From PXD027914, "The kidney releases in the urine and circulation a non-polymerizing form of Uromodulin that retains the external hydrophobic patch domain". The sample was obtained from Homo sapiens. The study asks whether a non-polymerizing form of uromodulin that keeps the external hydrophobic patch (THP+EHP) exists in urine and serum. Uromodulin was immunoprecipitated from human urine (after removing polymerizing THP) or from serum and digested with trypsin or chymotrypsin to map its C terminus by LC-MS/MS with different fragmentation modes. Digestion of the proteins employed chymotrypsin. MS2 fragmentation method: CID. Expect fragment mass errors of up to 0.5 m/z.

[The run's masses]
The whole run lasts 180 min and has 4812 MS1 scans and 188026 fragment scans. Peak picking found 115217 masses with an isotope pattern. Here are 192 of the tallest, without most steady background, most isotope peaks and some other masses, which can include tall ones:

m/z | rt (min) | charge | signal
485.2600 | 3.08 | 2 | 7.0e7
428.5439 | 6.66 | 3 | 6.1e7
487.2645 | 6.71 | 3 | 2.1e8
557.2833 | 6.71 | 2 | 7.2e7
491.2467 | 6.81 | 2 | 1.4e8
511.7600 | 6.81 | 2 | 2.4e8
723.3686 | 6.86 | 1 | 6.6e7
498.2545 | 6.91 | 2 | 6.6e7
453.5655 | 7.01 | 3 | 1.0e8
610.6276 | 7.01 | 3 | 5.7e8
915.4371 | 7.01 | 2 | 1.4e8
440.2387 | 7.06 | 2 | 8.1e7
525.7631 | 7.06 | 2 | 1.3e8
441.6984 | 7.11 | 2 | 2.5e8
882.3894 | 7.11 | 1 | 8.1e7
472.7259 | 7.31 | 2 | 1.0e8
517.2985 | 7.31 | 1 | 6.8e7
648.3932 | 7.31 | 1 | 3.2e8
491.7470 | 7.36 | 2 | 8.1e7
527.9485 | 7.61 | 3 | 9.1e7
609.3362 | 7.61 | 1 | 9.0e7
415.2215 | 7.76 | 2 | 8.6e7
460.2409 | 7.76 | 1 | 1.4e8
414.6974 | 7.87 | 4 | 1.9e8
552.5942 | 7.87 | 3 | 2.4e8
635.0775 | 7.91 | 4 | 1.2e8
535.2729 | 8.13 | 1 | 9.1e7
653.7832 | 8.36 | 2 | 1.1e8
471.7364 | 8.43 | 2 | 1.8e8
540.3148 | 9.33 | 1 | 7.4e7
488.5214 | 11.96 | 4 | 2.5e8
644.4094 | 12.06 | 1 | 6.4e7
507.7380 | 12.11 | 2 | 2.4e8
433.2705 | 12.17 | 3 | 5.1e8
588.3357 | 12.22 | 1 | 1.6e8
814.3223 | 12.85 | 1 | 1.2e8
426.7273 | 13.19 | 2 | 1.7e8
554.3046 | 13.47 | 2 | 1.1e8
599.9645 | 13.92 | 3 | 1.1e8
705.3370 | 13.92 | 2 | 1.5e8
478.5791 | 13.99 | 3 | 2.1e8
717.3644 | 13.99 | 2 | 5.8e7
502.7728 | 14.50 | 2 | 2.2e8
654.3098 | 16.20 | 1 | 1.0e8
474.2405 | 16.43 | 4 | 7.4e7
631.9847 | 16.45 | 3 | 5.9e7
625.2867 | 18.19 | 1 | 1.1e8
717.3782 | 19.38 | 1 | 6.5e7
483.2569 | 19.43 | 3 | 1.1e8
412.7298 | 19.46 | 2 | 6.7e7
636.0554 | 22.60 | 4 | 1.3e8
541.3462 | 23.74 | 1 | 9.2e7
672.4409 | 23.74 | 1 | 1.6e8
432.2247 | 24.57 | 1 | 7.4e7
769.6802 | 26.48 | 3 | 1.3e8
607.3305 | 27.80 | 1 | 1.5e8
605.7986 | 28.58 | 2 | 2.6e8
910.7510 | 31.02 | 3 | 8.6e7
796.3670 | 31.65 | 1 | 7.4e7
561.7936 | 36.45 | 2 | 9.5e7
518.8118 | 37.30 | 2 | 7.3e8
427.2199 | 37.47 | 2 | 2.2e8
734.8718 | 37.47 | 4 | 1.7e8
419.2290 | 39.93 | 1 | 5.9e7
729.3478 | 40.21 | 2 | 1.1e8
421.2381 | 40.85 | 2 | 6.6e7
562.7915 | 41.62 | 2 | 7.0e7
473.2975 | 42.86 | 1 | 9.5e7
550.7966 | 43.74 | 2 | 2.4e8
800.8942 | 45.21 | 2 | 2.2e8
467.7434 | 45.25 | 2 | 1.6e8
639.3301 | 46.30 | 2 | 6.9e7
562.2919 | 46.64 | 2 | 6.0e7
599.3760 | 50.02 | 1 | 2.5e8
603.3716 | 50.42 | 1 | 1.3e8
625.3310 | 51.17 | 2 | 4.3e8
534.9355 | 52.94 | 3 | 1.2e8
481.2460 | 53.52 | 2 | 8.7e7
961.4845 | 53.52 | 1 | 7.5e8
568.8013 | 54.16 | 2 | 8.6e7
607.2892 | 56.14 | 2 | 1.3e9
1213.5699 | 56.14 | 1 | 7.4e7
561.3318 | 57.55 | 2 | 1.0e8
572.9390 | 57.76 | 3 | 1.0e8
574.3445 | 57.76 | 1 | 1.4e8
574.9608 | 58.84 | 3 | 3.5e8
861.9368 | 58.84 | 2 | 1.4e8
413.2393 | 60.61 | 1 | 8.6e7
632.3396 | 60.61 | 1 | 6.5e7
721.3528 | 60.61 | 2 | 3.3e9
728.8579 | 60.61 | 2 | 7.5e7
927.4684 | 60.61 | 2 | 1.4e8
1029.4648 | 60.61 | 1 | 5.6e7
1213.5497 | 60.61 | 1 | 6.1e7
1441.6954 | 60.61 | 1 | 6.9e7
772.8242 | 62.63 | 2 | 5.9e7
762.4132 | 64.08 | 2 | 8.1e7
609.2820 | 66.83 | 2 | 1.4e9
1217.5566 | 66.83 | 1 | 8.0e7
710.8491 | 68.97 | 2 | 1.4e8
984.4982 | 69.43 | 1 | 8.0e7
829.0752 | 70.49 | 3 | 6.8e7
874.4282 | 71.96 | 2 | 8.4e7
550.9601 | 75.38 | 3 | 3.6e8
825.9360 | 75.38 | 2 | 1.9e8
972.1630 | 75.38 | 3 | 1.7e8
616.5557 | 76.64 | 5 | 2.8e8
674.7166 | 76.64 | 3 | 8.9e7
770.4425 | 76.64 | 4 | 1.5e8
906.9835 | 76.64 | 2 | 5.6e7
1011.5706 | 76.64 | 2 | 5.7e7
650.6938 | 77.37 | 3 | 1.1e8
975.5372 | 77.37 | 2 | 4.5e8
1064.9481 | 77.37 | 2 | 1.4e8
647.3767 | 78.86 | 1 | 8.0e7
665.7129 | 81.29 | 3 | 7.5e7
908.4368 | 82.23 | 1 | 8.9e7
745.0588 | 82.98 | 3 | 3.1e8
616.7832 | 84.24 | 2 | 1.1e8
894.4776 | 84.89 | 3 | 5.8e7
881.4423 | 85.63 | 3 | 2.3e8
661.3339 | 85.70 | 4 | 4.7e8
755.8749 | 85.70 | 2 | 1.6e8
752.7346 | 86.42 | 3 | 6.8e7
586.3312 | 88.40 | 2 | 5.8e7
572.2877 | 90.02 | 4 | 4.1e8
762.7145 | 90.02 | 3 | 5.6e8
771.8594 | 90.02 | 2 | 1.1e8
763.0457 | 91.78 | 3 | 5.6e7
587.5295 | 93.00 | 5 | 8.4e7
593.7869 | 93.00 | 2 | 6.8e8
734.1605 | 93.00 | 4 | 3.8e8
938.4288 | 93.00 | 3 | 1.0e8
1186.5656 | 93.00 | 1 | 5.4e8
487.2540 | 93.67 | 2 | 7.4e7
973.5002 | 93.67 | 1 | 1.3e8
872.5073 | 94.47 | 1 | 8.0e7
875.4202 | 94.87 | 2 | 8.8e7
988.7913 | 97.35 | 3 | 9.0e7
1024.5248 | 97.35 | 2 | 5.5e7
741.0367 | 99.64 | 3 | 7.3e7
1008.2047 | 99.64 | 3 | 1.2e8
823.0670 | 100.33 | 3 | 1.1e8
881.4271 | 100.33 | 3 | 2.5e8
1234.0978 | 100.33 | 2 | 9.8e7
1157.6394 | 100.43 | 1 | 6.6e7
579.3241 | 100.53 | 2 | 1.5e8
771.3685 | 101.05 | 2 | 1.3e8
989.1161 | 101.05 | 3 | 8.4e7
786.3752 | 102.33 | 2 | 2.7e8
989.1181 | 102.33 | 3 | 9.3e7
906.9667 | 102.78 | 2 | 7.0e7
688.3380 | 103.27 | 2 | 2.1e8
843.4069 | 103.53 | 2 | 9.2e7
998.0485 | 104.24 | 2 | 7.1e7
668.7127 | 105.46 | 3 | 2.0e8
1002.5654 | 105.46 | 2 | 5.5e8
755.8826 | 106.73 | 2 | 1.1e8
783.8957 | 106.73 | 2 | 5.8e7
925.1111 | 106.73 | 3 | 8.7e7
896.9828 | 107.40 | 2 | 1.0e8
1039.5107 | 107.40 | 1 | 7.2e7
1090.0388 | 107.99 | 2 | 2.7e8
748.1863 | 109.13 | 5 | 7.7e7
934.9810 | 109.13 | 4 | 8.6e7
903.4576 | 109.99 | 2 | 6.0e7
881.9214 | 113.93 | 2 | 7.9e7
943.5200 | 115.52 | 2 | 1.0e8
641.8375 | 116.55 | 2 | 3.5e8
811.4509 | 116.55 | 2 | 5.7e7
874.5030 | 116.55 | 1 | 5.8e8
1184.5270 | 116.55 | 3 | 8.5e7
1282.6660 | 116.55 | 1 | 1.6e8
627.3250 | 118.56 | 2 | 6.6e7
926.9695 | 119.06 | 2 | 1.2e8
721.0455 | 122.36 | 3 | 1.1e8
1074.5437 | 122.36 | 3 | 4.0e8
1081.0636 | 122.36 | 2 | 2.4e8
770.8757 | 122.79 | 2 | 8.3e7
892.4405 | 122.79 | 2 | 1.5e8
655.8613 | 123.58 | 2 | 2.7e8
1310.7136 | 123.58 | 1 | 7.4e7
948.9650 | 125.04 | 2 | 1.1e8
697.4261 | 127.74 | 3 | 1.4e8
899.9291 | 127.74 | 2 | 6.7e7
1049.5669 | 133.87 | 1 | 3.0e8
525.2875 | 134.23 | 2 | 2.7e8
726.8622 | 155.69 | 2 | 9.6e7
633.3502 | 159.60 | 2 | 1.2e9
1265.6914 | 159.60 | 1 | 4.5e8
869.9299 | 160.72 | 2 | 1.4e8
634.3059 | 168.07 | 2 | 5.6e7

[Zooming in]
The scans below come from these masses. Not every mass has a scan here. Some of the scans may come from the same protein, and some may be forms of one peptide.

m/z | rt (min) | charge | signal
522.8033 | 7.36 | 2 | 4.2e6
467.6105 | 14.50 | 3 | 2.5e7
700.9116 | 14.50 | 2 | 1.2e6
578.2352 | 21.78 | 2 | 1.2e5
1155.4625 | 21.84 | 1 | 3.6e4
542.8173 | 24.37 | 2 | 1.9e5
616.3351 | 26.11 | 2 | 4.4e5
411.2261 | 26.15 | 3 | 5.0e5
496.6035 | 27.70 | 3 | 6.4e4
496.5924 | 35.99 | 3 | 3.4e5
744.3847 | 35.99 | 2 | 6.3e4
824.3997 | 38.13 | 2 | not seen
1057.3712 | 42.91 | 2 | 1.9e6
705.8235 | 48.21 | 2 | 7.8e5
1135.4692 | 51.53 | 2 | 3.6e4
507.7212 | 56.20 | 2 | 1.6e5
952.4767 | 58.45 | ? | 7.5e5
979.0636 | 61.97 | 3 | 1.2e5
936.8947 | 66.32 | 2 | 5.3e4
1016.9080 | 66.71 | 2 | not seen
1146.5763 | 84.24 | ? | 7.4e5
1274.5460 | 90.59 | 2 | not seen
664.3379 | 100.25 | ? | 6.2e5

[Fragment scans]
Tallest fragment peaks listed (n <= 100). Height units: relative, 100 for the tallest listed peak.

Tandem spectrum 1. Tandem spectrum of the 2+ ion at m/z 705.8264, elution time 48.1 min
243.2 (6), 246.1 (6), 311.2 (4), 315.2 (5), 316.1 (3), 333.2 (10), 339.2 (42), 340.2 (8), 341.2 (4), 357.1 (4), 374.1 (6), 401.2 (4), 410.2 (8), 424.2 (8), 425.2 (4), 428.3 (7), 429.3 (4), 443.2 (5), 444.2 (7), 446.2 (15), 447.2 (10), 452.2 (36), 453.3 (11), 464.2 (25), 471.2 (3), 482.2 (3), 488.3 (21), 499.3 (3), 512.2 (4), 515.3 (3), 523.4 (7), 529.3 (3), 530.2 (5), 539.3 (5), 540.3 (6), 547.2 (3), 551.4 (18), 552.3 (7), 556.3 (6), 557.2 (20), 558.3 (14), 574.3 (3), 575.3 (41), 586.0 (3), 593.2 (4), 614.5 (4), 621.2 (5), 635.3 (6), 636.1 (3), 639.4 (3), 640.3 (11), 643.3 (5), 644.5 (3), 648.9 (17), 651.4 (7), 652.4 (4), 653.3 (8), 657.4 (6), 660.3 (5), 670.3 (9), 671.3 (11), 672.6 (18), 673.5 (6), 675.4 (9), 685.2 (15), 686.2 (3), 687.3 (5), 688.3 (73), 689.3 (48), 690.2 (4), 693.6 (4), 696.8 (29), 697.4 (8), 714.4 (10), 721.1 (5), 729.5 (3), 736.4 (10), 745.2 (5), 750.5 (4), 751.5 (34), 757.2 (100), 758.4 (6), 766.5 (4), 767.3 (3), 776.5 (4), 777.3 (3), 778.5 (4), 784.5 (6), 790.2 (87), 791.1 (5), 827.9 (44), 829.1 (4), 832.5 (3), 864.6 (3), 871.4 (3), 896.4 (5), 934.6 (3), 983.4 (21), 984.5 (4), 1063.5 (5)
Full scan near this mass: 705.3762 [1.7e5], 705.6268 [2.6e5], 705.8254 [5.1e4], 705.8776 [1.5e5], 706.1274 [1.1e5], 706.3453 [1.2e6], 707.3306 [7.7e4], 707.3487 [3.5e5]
Likeliest peptide: IQSVSC[Carbamidomethyl]TGTEDTL
Assignment confidence: 0.70
Runners-up: none of these (prob. 0.30)
From: CD5 antigen-like (CD5L, O43866), if the peptide is right
Fragment annotation: 311.2 b3-H2O | 410.2 b4-H2O | 428.3 b4 | 515.3 b5 | 635.3 y6 | 657.4 b6-H2O | 675.4 b6 | 696.8 parent-H2O²⁺ | 736.4 y7 | 776.5 b7 | 896.4 y8 | 934.6 b9 | 983.4 y9 | 984.5 y9 iso1 | 1063.5 b10

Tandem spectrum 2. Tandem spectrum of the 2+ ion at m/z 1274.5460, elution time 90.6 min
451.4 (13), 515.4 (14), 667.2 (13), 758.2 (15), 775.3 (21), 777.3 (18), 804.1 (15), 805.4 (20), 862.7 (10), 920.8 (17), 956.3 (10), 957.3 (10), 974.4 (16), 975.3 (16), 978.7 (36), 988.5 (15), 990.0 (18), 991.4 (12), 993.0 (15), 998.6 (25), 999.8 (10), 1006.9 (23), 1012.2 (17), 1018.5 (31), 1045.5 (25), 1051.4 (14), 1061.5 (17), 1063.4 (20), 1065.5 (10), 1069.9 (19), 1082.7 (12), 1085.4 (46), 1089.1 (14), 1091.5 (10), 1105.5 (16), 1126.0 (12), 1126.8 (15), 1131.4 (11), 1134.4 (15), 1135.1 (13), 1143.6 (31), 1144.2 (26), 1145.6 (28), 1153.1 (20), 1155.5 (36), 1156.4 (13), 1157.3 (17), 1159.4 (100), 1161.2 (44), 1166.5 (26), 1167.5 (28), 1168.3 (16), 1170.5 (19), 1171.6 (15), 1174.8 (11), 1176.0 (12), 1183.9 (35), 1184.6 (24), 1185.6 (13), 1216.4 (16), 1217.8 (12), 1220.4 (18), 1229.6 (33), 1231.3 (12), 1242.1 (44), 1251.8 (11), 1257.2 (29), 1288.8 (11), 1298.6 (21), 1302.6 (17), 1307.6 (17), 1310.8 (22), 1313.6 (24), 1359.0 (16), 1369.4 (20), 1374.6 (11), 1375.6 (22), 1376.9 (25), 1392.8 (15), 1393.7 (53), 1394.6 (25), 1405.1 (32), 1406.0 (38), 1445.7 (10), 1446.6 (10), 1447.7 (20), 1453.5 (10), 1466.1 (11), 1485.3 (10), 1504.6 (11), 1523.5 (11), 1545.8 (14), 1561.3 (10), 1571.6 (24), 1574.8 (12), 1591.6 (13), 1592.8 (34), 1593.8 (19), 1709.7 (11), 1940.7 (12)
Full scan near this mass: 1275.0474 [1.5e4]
Likeliest peptide: IQSVSC[Carbamidomethyl]TGTEDTLAQ[Deamidated]C[Carbamidomethyl]EQEEVY
Assignment confidence: 0.80
Runners-up: IQSVSC[Carbamidomethyl]TGTEDTLAQC[Carbamidomethyl]EQ[Deamidated]EEVY (prob. 0.10)
From: CD5 antigen-like (CD5L, O43866)
Fragment annotation, assuming the first: 515.4 b5 | 667.2 y5 | 758.2 b7-H2O | 805.4 a8 | 956.3 y7 | 1045.5 b10-H2O | 1063.4 b10 | 1085.4 y8 | 1374.6 b13-H2O | 1375.6 b13-NH3 | 1392.8 b13 | 1445.7 b14-H2O | 1446.6 b14-H2O iso1 | 1574.8 b15-H2O | 1592.8 b15 | 1593.8 b15 iso1

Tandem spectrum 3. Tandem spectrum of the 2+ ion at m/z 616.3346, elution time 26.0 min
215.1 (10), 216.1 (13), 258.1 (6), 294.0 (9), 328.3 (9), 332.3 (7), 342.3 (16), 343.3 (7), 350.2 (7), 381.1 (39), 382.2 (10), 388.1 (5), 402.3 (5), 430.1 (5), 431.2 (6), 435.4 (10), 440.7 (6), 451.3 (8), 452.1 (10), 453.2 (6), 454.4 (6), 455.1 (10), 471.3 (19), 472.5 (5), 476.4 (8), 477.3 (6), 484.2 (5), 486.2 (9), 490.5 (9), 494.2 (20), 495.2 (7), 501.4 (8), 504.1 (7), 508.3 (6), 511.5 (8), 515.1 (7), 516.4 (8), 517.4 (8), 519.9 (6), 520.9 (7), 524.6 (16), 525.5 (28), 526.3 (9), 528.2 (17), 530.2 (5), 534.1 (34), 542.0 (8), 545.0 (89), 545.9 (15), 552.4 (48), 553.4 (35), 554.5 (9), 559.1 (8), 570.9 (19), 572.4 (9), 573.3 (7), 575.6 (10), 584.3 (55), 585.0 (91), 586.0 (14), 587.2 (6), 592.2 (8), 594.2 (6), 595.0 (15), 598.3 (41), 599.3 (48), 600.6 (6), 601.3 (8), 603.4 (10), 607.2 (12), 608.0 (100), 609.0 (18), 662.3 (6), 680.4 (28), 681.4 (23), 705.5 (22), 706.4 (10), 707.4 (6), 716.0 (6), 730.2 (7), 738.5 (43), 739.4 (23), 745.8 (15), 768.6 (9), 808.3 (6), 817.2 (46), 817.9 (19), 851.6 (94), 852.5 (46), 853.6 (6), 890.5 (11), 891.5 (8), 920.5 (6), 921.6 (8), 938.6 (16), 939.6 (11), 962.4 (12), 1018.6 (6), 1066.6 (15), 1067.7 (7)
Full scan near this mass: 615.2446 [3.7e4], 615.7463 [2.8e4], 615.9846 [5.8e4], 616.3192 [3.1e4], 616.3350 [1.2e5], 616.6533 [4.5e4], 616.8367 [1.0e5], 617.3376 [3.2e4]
Likeliest peptide: GRKPIWLSQM[Oxidation]
Assignment confidence: 0.99
From: CD5 antigen-like (CD5L, O43866)
Fragment annotation: 294.0 y2 | 342.3 b3 | 381.1 y3 | 382.2 y3 iso1 | 494.2 y4 | 495.2 y4 iso1 | 534.1 b9²⁺ | 552.4 b5 | 662.3 y5-H2O | 680.4 y5 | 738.5 b6 | 739.4 b6 iso1 | 851.6 b7 | 852.5 b7 iso1 | 890.5 y7 | 891.5 y7 iso1 | 921.6 b8-NH3 | 938.6 b8 | 939.6 b8 iso1 | 1018.6 y8 | 1066.6 b9 | 1067.7 b9 iso1

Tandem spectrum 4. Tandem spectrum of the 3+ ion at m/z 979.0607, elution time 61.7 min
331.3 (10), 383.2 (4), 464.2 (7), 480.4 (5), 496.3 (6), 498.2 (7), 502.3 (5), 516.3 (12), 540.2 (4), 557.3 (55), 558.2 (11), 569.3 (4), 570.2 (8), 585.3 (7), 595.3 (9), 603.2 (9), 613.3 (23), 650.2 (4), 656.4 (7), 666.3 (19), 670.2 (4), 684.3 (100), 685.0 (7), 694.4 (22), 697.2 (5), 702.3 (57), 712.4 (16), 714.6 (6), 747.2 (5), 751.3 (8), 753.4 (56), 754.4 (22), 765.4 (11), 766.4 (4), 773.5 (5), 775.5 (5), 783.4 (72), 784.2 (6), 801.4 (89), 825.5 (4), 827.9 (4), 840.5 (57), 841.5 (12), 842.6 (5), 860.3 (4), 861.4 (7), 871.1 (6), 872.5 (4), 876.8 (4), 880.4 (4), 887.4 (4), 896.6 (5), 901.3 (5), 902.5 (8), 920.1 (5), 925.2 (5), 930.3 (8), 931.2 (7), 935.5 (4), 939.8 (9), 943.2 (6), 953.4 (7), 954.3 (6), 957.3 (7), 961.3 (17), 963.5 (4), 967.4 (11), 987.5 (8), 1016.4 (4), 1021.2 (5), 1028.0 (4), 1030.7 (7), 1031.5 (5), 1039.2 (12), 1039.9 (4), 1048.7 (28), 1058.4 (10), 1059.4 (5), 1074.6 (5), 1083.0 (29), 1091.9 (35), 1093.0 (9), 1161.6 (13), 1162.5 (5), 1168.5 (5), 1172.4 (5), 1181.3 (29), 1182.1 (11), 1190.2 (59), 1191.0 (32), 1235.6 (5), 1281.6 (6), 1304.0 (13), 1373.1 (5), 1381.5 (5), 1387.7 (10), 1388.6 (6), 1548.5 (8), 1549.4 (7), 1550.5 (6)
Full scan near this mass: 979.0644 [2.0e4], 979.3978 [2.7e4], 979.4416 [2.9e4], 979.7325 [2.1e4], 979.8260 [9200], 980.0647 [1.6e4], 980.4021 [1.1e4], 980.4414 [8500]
Likeliest peptide: DC[Carbamidomethyl]SHDEDAGASC[Carbamidomethyl]ENPESSFSPVPEGVR
Assignment confidence: 0.99
From: CD5 antigen-like (CD5L, O43866)
Fragment annotation: 331.3 y3 | 540.2 y5-NH3 | 557.3 y5 | 558.2 y5 iso1 | 656.4 y6 | 694.4 y13²⁺ | 753.4 y7 | 754.4 y7 iso1 | 840.5 y8 | 841.5 y8 iso1 | 930.3 b8 | 939.8 y17²⁺ | 987.5 y9 | 1039.2 y20²⁺ | 1048.7 b19²⁺ | 1058.4 b10 | 1059.4 b10 iso1 | 1074.6 y10 | 1083.0 b20-H2O²⁺ | 1091.9 b20²⁺ | 1161.6 y11 | 1162.5 y11 iso1 | 1190.2 b22²⁺ | 1387.7 y13 | 1388.6 y13 iso1 | 1548.5 b14 | 1549.4 b14 iso1

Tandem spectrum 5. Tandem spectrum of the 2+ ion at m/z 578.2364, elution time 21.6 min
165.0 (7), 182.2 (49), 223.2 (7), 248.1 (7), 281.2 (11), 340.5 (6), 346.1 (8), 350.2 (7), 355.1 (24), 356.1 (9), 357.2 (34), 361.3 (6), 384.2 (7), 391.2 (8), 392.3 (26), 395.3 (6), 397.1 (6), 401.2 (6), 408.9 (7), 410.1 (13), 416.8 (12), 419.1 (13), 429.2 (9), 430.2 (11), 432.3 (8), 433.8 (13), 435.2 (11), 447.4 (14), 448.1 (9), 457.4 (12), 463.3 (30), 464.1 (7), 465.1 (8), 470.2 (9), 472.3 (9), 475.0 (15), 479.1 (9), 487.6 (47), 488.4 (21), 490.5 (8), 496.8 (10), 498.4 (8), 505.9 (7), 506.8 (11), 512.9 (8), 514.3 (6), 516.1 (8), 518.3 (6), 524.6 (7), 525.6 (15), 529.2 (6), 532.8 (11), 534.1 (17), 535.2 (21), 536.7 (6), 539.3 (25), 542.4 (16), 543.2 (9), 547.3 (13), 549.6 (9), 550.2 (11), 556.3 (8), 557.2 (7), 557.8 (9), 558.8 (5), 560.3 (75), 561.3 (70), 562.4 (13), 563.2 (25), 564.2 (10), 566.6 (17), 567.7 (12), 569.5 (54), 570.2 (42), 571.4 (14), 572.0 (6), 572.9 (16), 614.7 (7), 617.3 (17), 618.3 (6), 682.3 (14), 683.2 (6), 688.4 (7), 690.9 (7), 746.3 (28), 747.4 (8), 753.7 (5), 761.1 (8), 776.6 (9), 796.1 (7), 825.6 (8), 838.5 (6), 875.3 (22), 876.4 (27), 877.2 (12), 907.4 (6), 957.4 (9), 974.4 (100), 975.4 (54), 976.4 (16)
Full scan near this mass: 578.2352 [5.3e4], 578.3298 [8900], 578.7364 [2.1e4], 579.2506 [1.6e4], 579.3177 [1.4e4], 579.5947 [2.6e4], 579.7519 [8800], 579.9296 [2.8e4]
Likeliest peptide: AQC[Carbamidomethyl]EQEEVY
Assignment confidence: 0.99
From: CD5 antigen-like (CD5L, O43866)
Fragment annotation: 182.2 y1 or b2-H2O | 281.2 y2 | 410.1 y3 | 539.3 y4 | 569.5 parent-H2O²⁺ | 617.3 b5 | 618.3 b5 iso1 | 746.3 b6 | 747.4 b6 iso1 | 875.3 b7 | 957.4 b8-NH3 | 974.4 b8 | 975.4 b8 iso1

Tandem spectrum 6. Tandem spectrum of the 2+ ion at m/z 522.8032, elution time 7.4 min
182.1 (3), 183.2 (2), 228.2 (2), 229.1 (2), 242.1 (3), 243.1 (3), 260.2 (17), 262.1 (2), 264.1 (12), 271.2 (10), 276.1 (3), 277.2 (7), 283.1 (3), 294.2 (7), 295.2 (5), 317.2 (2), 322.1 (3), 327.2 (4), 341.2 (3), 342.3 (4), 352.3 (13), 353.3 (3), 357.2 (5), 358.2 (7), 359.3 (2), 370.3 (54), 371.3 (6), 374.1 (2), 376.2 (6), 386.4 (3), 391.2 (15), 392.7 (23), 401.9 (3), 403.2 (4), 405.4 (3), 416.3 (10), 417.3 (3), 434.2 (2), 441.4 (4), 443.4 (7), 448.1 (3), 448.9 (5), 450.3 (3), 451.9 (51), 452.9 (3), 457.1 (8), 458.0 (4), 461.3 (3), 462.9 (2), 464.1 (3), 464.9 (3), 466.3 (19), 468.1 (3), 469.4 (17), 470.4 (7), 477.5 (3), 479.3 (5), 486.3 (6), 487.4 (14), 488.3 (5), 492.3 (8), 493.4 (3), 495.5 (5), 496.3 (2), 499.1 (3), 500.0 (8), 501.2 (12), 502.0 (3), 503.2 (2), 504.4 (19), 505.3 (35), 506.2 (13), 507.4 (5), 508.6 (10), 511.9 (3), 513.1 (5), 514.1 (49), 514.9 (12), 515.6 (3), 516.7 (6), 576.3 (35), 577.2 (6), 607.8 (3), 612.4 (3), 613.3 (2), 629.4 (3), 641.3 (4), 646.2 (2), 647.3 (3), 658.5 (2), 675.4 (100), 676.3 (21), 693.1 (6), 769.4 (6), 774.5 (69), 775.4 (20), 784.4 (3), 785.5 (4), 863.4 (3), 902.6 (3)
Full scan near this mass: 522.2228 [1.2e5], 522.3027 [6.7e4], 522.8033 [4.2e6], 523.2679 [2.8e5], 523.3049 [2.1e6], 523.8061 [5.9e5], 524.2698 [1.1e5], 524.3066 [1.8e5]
Likeliest peptide: AAKVVC[Carbamidomethyl]RQL
Assignment confidence: 0.99
From: CD5 antigen-like (CD5L, O43866)
Fragment annotation: 260.2 y2 | 271.2 b3 | 352.3 b4-H2O | 370.3 b4 | 371.3 b4 iso1 | 416.3 y3 | 417.3 y3 iso1 | 451.9 y7²⁺ | 469.4 b5 | 470.4 b5 iso1 | 487.4 y8²⁺ | 514.1 parent-H2O²⁺ | 576.3 y4 | 577.2 y4 iso1 | 629.4 b6 | 675.4 y5 | 676.3 y5 iso1 | 774.5 y6 | 775.4 y6 iso1 | 785.5 b7 | 902.6 y7

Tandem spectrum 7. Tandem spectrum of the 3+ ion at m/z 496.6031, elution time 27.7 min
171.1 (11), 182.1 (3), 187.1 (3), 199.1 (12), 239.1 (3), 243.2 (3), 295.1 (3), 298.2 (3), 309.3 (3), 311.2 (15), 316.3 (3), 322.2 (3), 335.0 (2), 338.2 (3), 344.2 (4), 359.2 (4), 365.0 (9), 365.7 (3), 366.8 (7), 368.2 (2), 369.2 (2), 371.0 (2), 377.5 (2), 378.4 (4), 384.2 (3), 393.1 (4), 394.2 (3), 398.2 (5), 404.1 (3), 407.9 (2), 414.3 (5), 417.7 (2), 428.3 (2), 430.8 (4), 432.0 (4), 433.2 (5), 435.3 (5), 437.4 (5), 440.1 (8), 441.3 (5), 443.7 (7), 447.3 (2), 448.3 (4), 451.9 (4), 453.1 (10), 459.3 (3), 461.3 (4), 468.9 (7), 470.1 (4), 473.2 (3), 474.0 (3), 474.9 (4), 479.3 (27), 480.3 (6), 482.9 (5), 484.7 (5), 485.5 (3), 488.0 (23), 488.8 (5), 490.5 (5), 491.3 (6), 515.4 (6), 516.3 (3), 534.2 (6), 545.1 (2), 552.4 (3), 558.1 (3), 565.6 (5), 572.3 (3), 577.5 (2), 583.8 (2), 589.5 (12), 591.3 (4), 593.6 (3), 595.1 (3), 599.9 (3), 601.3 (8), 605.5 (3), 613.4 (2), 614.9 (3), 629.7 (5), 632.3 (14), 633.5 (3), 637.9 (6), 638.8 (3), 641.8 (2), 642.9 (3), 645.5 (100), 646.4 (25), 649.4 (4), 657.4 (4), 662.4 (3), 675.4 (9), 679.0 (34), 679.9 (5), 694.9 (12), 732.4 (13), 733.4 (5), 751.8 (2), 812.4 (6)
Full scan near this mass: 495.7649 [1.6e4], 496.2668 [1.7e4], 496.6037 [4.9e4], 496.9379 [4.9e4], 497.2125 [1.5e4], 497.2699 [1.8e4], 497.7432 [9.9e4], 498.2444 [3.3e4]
Likeliest peptide: VVC[Carbamidomethyl]RQLGC[Carbamidomethyl]GRAVL
Assignment confidence: 0.99
From: CD5 antigen-like (CD5L, O43866)
Fragment annotation: 171.1 a2 | 199.1 b2 | 359.2 b3 | 453.1 b12³⁺ | 645.5 y11²⁺ | 675.4 y6 | 679.0 b12²⁺ | 694.9 y12²⁺ | 732.4 y7 | 733.4 y7 iso1

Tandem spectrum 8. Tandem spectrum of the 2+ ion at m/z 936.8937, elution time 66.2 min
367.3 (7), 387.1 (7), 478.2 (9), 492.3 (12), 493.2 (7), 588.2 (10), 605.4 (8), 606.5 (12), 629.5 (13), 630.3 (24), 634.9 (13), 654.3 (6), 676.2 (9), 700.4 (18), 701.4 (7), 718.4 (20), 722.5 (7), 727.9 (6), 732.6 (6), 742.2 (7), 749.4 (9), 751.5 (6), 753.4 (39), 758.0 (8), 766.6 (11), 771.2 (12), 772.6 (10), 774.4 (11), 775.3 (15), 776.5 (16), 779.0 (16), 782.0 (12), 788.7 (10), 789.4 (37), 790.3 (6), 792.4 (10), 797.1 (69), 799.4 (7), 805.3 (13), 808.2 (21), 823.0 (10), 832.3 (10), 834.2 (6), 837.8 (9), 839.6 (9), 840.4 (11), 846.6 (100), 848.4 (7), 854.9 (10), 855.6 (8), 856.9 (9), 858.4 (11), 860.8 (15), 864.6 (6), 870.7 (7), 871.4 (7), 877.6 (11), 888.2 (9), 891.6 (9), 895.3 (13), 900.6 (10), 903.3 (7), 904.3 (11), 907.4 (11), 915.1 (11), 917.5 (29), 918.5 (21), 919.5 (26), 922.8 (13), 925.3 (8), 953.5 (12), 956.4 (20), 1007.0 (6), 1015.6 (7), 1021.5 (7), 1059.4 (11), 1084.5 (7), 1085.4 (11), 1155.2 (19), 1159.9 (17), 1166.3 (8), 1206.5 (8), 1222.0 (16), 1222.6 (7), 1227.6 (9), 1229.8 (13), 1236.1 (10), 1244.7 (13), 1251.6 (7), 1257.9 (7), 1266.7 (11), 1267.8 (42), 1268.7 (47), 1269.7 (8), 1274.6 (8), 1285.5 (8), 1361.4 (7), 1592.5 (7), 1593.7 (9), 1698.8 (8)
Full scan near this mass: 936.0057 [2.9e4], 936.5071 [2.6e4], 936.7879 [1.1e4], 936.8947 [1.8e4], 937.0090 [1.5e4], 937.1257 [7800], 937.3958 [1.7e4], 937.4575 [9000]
Likeliest peptide: TGTEDTLAQC[Carbamidomethyl]EQEEVY
Assignment confidence: 0.90
From: CD5 antigen-like (CD5L, O43866)
Fragment annotation: 605.4 b6 | 700.4 b7-H2O | 718.4 b7 | 789.4 b8 | 790.3 b8 iso1 | 917.5 b9 | 918.5 b9 iso1 | 956.4 y7 | 1059.4 b10-H2O | 1084.5 y8 | 1206.5 b11 | 1251.6 y10-NH3 | 1268.7 y10 | 1269.7 y10 iso1

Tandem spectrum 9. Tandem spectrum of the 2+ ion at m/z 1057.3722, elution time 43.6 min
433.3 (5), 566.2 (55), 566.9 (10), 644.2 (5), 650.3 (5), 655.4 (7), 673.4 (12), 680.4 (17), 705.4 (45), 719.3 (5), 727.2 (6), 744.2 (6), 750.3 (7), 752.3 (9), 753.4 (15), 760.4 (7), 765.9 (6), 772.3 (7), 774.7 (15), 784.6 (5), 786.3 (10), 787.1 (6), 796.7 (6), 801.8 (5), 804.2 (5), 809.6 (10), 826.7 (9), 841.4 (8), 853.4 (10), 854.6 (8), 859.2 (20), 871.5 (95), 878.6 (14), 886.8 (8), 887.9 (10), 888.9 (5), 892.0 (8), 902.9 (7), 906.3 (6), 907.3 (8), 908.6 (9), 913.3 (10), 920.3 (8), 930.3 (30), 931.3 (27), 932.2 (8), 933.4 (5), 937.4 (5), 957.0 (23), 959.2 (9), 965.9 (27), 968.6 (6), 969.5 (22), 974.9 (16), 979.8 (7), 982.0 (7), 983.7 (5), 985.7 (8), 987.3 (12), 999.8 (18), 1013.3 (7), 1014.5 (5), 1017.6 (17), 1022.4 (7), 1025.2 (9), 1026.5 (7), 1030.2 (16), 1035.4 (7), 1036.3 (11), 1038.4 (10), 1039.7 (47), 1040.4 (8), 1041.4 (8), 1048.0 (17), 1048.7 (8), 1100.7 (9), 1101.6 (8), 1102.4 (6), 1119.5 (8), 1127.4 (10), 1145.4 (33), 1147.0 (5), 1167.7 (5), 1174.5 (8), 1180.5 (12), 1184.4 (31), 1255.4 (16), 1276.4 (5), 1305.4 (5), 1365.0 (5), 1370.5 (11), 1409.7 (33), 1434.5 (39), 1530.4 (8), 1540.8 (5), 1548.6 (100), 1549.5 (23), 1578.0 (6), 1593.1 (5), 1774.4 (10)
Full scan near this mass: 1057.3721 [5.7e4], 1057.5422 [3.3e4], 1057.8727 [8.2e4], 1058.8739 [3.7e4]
Against scan 4, the neutral mass is about 821.43 Da lighter. Shared peaks include scan 4's b8 and b14. Shifted by that mass: that scan's y13 to 566.2 (y5 here).
Likeliest peptide: DC[Carbamidomethyl]SHDEDAGASC[Carbamidomethyl]ENPESSF
Assignment confidence: 0.99
From: CD5 antigen-like (CD5L, O43866)
Fragment annotation: 566.2 y5 | 680.4 y6 | 744.2 b6 | 841.4 b7-H2O | 859.2 b7 | 887.9 b16²⁺ | 930.3 b8 | 969.5 y8 | 974.9 b18²⁺ | 987.3 b9 | 999.8 y18²⁺ | 1038.4 y9-H2O | 1040.4 b10-H2O | 1127.4 y10 or b11-H2O | 1145.4 b11 | 1184.4 y11 | 1255.4 y12 | 1305.4 b12 | 1370.5 y13 | 1434.5 b13 | 1530.4 b14-H2O | 1548.6 b14 | 1549.5 b14 iso1 | 1774.4 b16

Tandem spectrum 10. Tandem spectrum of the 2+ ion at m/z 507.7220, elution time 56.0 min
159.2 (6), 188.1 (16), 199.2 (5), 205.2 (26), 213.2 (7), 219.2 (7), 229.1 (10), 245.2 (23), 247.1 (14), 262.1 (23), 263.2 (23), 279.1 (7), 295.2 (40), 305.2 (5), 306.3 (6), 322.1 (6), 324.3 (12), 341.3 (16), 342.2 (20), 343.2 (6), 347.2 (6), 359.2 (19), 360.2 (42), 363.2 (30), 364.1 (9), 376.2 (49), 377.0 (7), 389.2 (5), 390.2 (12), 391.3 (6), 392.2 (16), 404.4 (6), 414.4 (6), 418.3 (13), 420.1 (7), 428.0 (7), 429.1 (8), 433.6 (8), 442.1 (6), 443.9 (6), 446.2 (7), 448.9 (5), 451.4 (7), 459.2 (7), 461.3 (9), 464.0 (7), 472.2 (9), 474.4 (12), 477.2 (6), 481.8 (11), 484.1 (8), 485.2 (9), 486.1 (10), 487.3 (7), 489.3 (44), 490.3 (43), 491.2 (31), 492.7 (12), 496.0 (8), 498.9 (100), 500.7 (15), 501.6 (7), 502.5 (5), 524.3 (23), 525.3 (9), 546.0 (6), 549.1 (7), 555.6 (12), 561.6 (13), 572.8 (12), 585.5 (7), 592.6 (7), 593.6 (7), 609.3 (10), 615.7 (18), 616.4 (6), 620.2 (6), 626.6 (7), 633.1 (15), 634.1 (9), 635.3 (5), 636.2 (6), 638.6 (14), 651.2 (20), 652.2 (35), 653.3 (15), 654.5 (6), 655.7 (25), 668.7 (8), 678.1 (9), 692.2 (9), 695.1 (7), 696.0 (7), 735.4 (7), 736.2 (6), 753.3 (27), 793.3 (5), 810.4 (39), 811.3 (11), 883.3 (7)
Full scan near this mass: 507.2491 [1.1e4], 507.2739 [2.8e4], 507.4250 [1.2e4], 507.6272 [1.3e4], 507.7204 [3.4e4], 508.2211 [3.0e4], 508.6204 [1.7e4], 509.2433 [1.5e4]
Likeliest peptide: YTVC[Carbamidomethyl]QTGW
Assignment confidence: 0.99
From: CD5 antigen-like (CD5L, O43866)
Fragment annotation: 159.2 imm. W | 205.2 y1 | 247.1 b2-H2O | 262.1 y2 | 363.2 y3 | 498.9 parent-H2O²⁺ | 524.3 b4 | 525.3 b4 iso1 | 651.2 y5 | 652.2 b5 | 653.3 b5 iso1 | 735.4 b6-H2O | 753.3 b6 | 793.3 b7-NH3 | 810.4 b7 | 811.3 b7 iso1

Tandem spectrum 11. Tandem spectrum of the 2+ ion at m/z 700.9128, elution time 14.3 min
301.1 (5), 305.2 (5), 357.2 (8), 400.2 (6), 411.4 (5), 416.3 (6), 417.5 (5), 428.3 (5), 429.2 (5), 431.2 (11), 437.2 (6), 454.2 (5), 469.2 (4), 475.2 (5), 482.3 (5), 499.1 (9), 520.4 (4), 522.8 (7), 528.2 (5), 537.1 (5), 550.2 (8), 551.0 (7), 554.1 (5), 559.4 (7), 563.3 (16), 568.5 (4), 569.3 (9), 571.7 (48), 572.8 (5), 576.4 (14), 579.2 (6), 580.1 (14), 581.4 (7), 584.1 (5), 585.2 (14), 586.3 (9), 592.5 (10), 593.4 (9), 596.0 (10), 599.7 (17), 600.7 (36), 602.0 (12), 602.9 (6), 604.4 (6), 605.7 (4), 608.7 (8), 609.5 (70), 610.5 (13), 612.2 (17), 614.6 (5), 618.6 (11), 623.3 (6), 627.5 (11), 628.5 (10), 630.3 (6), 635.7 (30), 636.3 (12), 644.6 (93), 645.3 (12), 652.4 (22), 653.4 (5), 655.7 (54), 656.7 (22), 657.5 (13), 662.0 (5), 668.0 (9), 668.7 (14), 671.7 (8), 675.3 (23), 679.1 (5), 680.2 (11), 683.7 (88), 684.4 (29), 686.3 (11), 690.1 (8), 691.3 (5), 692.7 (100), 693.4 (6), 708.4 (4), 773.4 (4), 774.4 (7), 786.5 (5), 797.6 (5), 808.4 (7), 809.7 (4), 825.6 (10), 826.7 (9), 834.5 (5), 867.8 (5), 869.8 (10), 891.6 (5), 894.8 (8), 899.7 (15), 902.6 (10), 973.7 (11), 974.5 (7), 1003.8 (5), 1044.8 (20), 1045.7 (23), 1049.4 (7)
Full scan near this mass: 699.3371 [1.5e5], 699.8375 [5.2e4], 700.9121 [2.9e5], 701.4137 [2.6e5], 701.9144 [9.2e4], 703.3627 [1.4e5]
Relative to scan 6, this peptide measures about 356.22 Da heavier. Shared peaks include scan 6's y3, y4, y5, y6 and y7. Shifted by that mass: that scan's b3 to 627.5 (b6 here), b5 to 825.6 (b8 here).
Likeliest peptide: SLRAAKVVC[Carbamidomethyl]RQL
Assignment confidence: 0.99
From: CD5 antigen-like (CD5L, O43866)
Fragment annotation: 357.2 b3 | 411.4 b4-NH3 | 416.3 y3 | 428.3 b4 | 482.3 b5-NH3 | 571.7 b10²⁺ | 576.4 y4 | 600.7 y10²⁺ | 609.5 b6-H2O | 610.5 b6-H2O iso1 | 627.5 b6 | 675.3 y5 | 774.4 y6 | 825.6 b8 | 902.6 y7 | 973.7 y8 | 974.5 y8 iso1 | 1044.8 y9

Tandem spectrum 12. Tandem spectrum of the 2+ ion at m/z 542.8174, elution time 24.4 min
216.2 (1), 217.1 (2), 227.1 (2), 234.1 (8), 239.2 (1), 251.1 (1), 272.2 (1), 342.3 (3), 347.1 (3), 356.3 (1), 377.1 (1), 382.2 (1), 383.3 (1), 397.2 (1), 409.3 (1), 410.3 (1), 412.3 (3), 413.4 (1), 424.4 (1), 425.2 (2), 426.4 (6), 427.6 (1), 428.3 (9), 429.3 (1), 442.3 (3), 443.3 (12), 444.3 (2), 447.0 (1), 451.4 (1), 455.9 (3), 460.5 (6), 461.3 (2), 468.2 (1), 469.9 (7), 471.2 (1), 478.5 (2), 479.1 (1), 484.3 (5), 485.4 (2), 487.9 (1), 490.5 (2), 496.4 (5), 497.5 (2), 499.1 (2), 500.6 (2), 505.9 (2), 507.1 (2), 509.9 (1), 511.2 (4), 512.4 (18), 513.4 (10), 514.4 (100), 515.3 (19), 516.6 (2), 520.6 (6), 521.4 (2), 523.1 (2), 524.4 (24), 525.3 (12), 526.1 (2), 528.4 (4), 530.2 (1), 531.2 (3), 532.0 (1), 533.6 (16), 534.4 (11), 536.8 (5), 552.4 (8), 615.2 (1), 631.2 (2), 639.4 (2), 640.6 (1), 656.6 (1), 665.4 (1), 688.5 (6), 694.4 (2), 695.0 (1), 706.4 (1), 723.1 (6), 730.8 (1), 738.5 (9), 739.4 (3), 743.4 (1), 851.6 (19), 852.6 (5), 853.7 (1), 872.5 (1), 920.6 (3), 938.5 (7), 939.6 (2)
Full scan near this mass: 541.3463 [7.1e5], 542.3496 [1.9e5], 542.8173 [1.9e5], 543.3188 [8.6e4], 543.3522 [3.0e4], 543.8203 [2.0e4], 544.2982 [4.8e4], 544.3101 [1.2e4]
Relative to scan 3, this peptide measures about 147.03 Da lighter. Shared peaks include scan 3's b3, b5, b6, b7 and b8. Moved by the same mass: that scan's y3 to 234.1 (y2 here), y4 to 347.1 (y3 here).
Likeliest peptide: GRKPIWLSQ
Assignment confidence: 0.99
From: CD5 antigen-like (CD5L, O43866)
Fragment annotation: 234.1 y2 | 342.3 b3 | 347.1 y3 | 514.4 y8²⁺ | 524.4 a5 | 552.4 b5 | 738.5 b6 | 739.4 b6 iso1 | 851.6 b7 | 852.6 b7 iso1 | 920.6 b8-H2O | 938.5 b8 | 939.6 b8 iso1

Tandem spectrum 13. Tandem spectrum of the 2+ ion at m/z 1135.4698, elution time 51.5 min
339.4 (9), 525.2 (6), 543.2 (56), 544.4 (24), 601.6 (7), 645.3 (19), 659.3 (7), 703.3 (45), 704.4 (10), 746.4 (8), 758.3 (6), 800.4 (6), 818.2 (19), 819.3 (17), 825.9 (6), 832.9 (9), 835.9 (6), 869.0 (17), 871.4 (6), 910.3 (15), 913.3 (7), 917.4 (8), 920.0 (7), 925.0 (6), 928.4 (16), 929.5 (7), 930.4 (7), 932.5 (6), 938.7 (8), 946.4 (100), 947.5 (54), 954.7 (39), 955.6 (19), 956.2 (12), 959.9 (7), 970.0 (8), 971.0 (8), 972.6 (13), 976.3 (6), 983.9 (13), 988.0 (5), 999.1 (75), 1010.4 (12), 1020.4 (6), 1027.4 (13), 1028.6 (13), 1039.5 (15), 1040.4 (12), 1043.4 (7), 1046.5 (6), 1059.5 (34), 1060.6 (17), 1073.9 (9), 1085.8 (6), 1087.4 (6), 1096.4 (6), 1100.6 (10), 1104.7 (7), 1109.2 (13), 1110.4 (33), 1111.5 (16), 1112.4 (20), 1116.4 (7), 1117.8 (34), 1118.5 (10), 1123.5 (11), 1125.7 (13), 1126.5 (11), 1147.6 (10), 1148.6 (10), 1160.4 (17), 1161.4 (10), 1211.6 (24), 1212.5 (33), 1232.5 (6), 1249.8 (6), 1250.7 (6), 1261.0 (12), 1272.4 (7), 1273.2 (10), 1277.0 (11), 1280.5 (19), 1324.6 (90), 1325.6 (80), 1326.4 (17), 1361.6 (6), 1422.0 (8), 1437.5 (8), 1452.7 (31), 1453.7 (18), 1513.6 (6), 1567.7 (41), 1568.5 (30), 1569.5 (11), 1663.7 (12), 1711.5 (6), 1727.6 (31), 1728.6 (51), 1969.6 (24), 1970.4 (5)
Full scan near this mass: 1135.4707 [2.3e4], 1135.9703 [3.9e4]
Likeliest peptide: SQM[Oxidation]SC[Carbamidomethyl]SGREATLQDC[Carbamidomethyl]PSGPW
Assignment confidence: 0.99
From: CD5 antigen-like (CD5L, O43866)
Fragment annotation: 525.2 y5-H2O | 543.2 y5 | 544.4 y5 iso1 | 703.3 y6 | 704.4 y6 iso1 | 800.4 y7-H2O | 818.2 y7 | 910.3 b8 | 928.4 y8-H2O | 929.5 y8-H2O iso1 | 946.4 y8 | 947.5 y8 iso1 | 954.7 y17²⁺ | 1039.5 b9 | 1040.4 b9 iso1 | 1059.5 y9 | 1060.6 y9 iso1 | 1110.4 b10 | 1111.5 b10 iso1 | 1160.4 y10 | 1161.4 y10 iso1 | 1211.6 b11 | 1324.6 b12 | 1325.6 b12 iso1 | 1452.7 b13 | 1453.7 b13 iso1 | 1567.7 b14 | 1568.5 b14 iso1 | 1727.6 b15

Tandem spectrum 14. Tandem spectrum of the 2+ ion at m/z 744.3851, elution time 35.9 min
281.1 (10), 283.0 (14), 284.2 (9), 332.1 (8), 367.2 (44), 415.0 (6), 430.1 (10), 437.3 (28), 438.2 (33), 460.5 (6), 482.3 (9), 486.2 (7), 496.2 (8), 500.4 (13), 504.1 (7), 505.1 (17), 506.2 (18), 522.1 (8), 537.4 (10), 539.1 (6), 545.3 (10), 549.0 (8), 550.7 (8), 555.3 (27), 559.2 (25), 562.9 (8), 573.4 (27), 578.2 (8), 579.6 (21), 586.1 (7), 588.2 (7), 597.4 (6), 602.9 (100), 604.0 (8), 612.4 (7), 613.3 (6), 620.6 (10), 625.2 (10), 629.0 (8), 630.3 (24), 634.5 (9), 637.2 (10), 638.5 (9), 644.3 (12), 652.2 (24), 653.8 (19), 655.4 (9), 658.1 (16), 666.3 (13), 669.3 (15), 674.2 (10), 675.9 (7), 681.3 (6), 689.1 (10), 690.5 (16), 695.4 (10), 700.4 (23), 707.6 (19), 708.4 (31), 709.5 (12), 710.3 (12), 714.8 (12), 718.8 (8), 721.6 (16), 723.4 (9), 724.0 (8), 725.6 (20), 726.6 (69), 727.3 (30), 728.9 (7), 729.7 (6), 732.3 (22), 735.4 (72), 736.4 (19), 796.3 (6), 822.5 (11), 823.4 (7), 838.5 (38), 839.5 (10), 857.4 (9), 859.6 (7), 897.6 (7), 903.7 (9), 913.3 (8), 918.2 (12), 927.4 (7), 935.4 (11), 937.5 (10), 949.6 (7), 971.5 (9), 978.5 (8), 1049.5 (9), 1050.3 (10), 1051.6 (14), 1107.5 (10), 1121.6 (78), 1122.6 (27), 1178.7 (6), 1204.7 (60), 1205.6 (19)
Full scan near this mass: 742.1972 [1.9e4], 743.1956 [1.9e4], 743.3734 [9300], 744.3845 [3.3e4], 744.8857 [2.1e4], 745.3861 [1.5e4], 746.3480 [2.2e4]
Likeliest peptide: SPVPEGVRLADGPGH
Assignment confidence: 0.99
From: CD5 antigen-like (CD5L, O43866)
Fragment annotation: 367.2 y4 | 482.3 y5 or a5 | 602.9 y12²⁺ | 666.3 y7 or b7 | 735.4 parent-H2O²⁺ | 822.5 y8 or b8 | 935.4 b9 | 978.5 y10 | 1107.5 y11 | 1121.6 b11 | 1122.6 b11 iso1 | 1178.7 b12 | 1204.7 y12 | 1205.6 y12 iso1

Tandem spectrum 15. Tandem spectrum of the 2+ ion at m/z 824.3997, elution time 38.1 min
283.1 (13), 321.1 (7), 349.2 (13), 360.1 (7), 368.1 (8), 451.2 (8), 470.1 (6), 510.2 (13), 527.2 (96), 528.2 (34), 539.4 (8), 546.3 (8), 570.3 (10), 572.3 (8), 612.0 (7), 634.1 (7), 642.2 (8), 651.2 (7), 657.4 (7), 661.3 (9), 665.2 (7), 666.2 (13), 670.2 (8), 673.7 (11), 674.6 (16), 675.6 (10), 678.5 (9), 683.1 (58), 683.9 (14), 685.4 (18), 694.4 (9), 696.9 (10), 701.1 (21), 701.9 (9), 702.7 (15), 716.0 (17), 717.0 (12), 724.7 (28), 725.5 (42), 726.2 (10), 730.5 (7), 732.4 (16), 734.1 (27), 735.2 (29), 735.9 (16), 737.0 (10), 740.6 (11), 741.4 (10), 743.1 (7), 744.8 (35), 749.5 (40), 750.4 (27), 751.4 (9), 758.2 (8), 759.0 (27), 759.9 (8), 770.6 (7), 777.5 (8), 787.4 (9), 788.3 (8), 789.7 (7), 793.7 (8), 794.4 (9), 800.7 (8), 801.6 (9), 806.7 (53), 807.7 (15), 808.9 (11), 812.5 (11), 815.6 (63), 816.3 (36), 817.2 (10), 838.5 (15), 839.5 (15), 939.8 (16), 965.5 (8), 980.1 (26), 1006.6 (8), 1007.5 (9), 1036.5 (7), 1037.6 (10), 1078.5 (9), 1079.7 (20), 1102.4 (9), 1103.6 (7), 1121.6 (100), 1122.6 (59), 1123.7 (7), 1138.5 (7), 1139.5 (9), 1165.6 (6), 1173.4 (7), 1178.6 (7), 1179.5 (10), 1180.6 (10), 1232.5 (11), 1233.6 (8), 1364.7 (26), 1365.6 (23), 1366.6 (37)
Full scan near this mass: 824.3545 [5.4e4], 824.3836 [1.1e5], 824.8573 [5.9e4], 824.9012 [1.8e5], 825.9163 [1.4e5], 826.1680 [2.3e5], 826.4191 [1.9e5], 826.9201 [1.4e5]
Compared with scan 14, the neutral mass is about 160.03 Da heavier. Shared peaks include that scan's b11 and b12. Shifted by that mass, divided by the ion's charge: that scan's y4 to 527.2 (y5 here), y10 to 1138.5 (y11 here), y12 to 1364.7 (y13 here), y12²⁺ to 683.1 (y13²⁺ here).
Likeliest peptide: SPVPEGVRLADGPGHC[Carbamidomethyl]
Assignment confidence: 0.99
From: CD5 antigen-like (CD5L, O43866)
Fragment annotation: 470.1 y4 | 510.2 b5 | 527.2 y5 | 528.2 y5 iso1 | 539.4 a6 | 642.2 y6 | 683.1 y13²⁺ | 732.4 y14²⁺ | 815.6 parent-H2O²⁺ | 816.3 parent-NH3²⁺ | 965.5 y9-NH3 | 1006.6 b10 | 1121.6 b11 | 1122.6 b11 iso1 | 1138.5 y11 | 1178.6 b12 | 1364.7 y13 | 1365.6 y13 iso1

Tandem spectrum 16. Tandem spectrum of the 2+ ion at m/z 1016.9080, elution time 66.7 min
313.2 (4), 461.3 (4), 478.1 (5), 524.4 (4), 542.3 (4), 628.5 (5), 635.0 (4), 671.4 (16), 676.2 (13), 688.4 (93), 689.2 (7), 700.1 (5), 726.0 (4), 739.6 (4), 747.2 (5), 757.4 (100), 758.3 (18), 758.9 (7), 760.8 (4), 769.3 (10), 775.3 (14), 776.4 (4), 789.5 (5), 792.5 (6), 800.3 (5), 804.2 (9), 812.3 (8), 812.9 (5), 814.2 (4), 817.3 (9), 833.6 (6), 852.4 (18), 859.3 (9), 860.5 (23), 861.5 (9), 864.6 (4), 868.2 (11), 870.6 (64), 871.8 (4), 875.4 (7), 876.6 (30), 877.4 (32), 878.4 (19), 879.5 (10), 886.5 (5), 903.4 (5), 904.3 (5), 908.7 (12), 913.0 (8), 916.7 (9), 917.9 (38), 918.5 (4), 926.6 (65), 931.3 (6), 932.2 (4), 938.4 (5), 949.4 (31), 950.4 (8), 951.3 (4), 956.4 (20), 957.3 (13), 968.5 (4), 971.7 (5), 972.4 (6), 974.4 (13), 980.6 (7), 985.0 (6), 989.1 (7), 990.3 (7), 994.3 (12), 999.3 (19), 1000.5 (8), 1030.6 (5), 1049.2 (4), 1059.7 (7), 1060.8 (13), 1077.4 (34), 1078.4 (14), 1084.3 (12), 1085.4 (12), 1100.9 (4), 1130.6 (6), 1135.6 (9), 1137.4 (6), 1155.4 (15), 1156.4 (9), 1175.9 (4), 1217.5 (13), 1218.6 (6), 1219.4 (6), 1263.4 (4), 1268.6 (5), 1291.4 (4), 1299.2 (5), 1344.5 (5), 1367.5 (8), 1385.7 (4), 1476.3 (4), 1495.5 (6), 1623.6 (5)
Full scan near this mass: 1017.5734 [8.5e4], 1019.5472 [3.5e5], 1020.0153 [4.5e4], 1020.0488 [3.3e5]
Compared with scan 8, this peptide measures about 160.03 Da heavier. Recurring here: that scan's y7, y8 and y10. Shifted by that mass: scan 8's b7 to 878.4 (b8 here), b8 to 949.4 (b9 here), b9 to 1077.4 (b10 here).
Likeliest peptide: C[Carbamidomethyl]TGTEDTLAQC[Carbamidomethyl]EQEEVY
Assignment confidence: 0.90
From: CD5 antigen-like (CD5L, O43866)
Fragment annotation: 747.2 b7-H2O | 878.4 b8 | 879.5 b8 iso1 | 931.3 b9-H2O | 932.2 b9-H2O iso1 | 938.4 y7-H2O | 949.4 b9 | 950.4 b9 iso1 | 956.4 y7 | 957.3 y7 iso1 | 1077.4 b10 | 1078.4 b10 iso1 | 1084.3 y8 | 1137.4 y9-H2O | 1155.4 y9 | 1156.4 y9 iso1 | 1268.6 y10 | 1623.6 b14

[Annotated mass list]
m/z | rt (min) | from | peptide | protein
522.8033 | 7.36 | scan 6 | AAKVVC[Carbamidomethyl]RQL | CD5L
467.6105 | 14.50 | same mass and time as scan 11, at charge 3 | SLRAAKVVC[Carbamidomethyl]RQL | CD5L
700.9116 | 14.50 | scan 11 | SLRAAKVVC[Carbamidomethyl]RQL | CD5L
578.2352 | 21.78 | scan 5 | AQC[Carbamidomethyl]EQEEVY | CD5L
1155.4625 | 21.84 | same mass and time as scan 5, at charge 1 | AQC[Carbamidomethyl]EQEEVY | CD5L
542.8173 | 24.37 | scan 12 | GRKPIWLSQ | CD5L
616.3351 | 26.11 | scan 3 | GRKPIWLSQM[Oxidation] | CD5L
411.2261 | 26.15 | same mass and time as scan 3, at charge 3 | GRKPIWLSQM[Oxidation] | CD5L
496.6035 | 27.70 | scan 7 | VVC[Carbamidomethyl]RQLGC[Carbamidomethyl]GRAVL | CD5L
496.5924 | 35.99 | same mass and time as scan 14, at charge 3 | SPVPEGVRLADGPGH | CD5L
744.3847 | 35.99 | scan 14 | SPVPEGVRLADGPGH | CD5L
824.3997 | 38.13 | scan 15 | SPVPEGVRLADGPGHC[Carbamidomethyl] | CD5L
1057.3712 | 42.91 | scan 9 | DC[Carbamidomethyl]SHDEDAGASC[Carbamidomethyl]ENPESSF | CD5L
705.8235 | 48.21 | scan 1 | IQSVSC[Carbamidomethyl]TGTEDTL (uncertain) | CD5L, if the peptide is right
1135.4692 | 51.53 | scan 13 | SQM[Oxidation]SC[Carbamidomethyl]SGREATLQDC[Carbamidomethyl]PSGPW | CD5L
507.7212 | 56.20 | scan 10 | YTVC[Carbamidomethyl]QTGW | CD5L
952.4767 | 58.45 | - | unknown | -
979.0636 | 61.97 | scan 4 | DC[Carbamidomethyl]SHDEDAGASC[Carbamidomethyl]ENPESSFSPVPEGVR | CD5L
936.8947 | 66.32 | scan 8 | TGTEDTLAQC[Carbamidomethyl]EQEEVY | CD5L
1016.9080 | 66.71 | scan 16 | C[Carbamidomethyl]TGTEDTLAQC[Carbamidomethyl]EQEEVY | CD5L
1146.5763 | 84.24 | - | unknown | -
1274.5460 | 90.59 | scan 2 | IQSVSC[Carbamidomethyl]TGTEDTLAQ[Deamidated]C[Carbamidomethyl]EQEEVY (site uncertain) | CD5L
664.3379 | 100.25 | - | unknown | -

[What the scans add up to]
- Scans 2, 3, 4, 5, 6, 7, 8, 9, 10, 11, 12, 13, 14, 15 and 16: 15 peptides of CD5 antigen-like (CD5L, O43866). These scans cover residues 91-147, 160-186 and 197-223 of its 347 residues. Scan 1 may belong here too.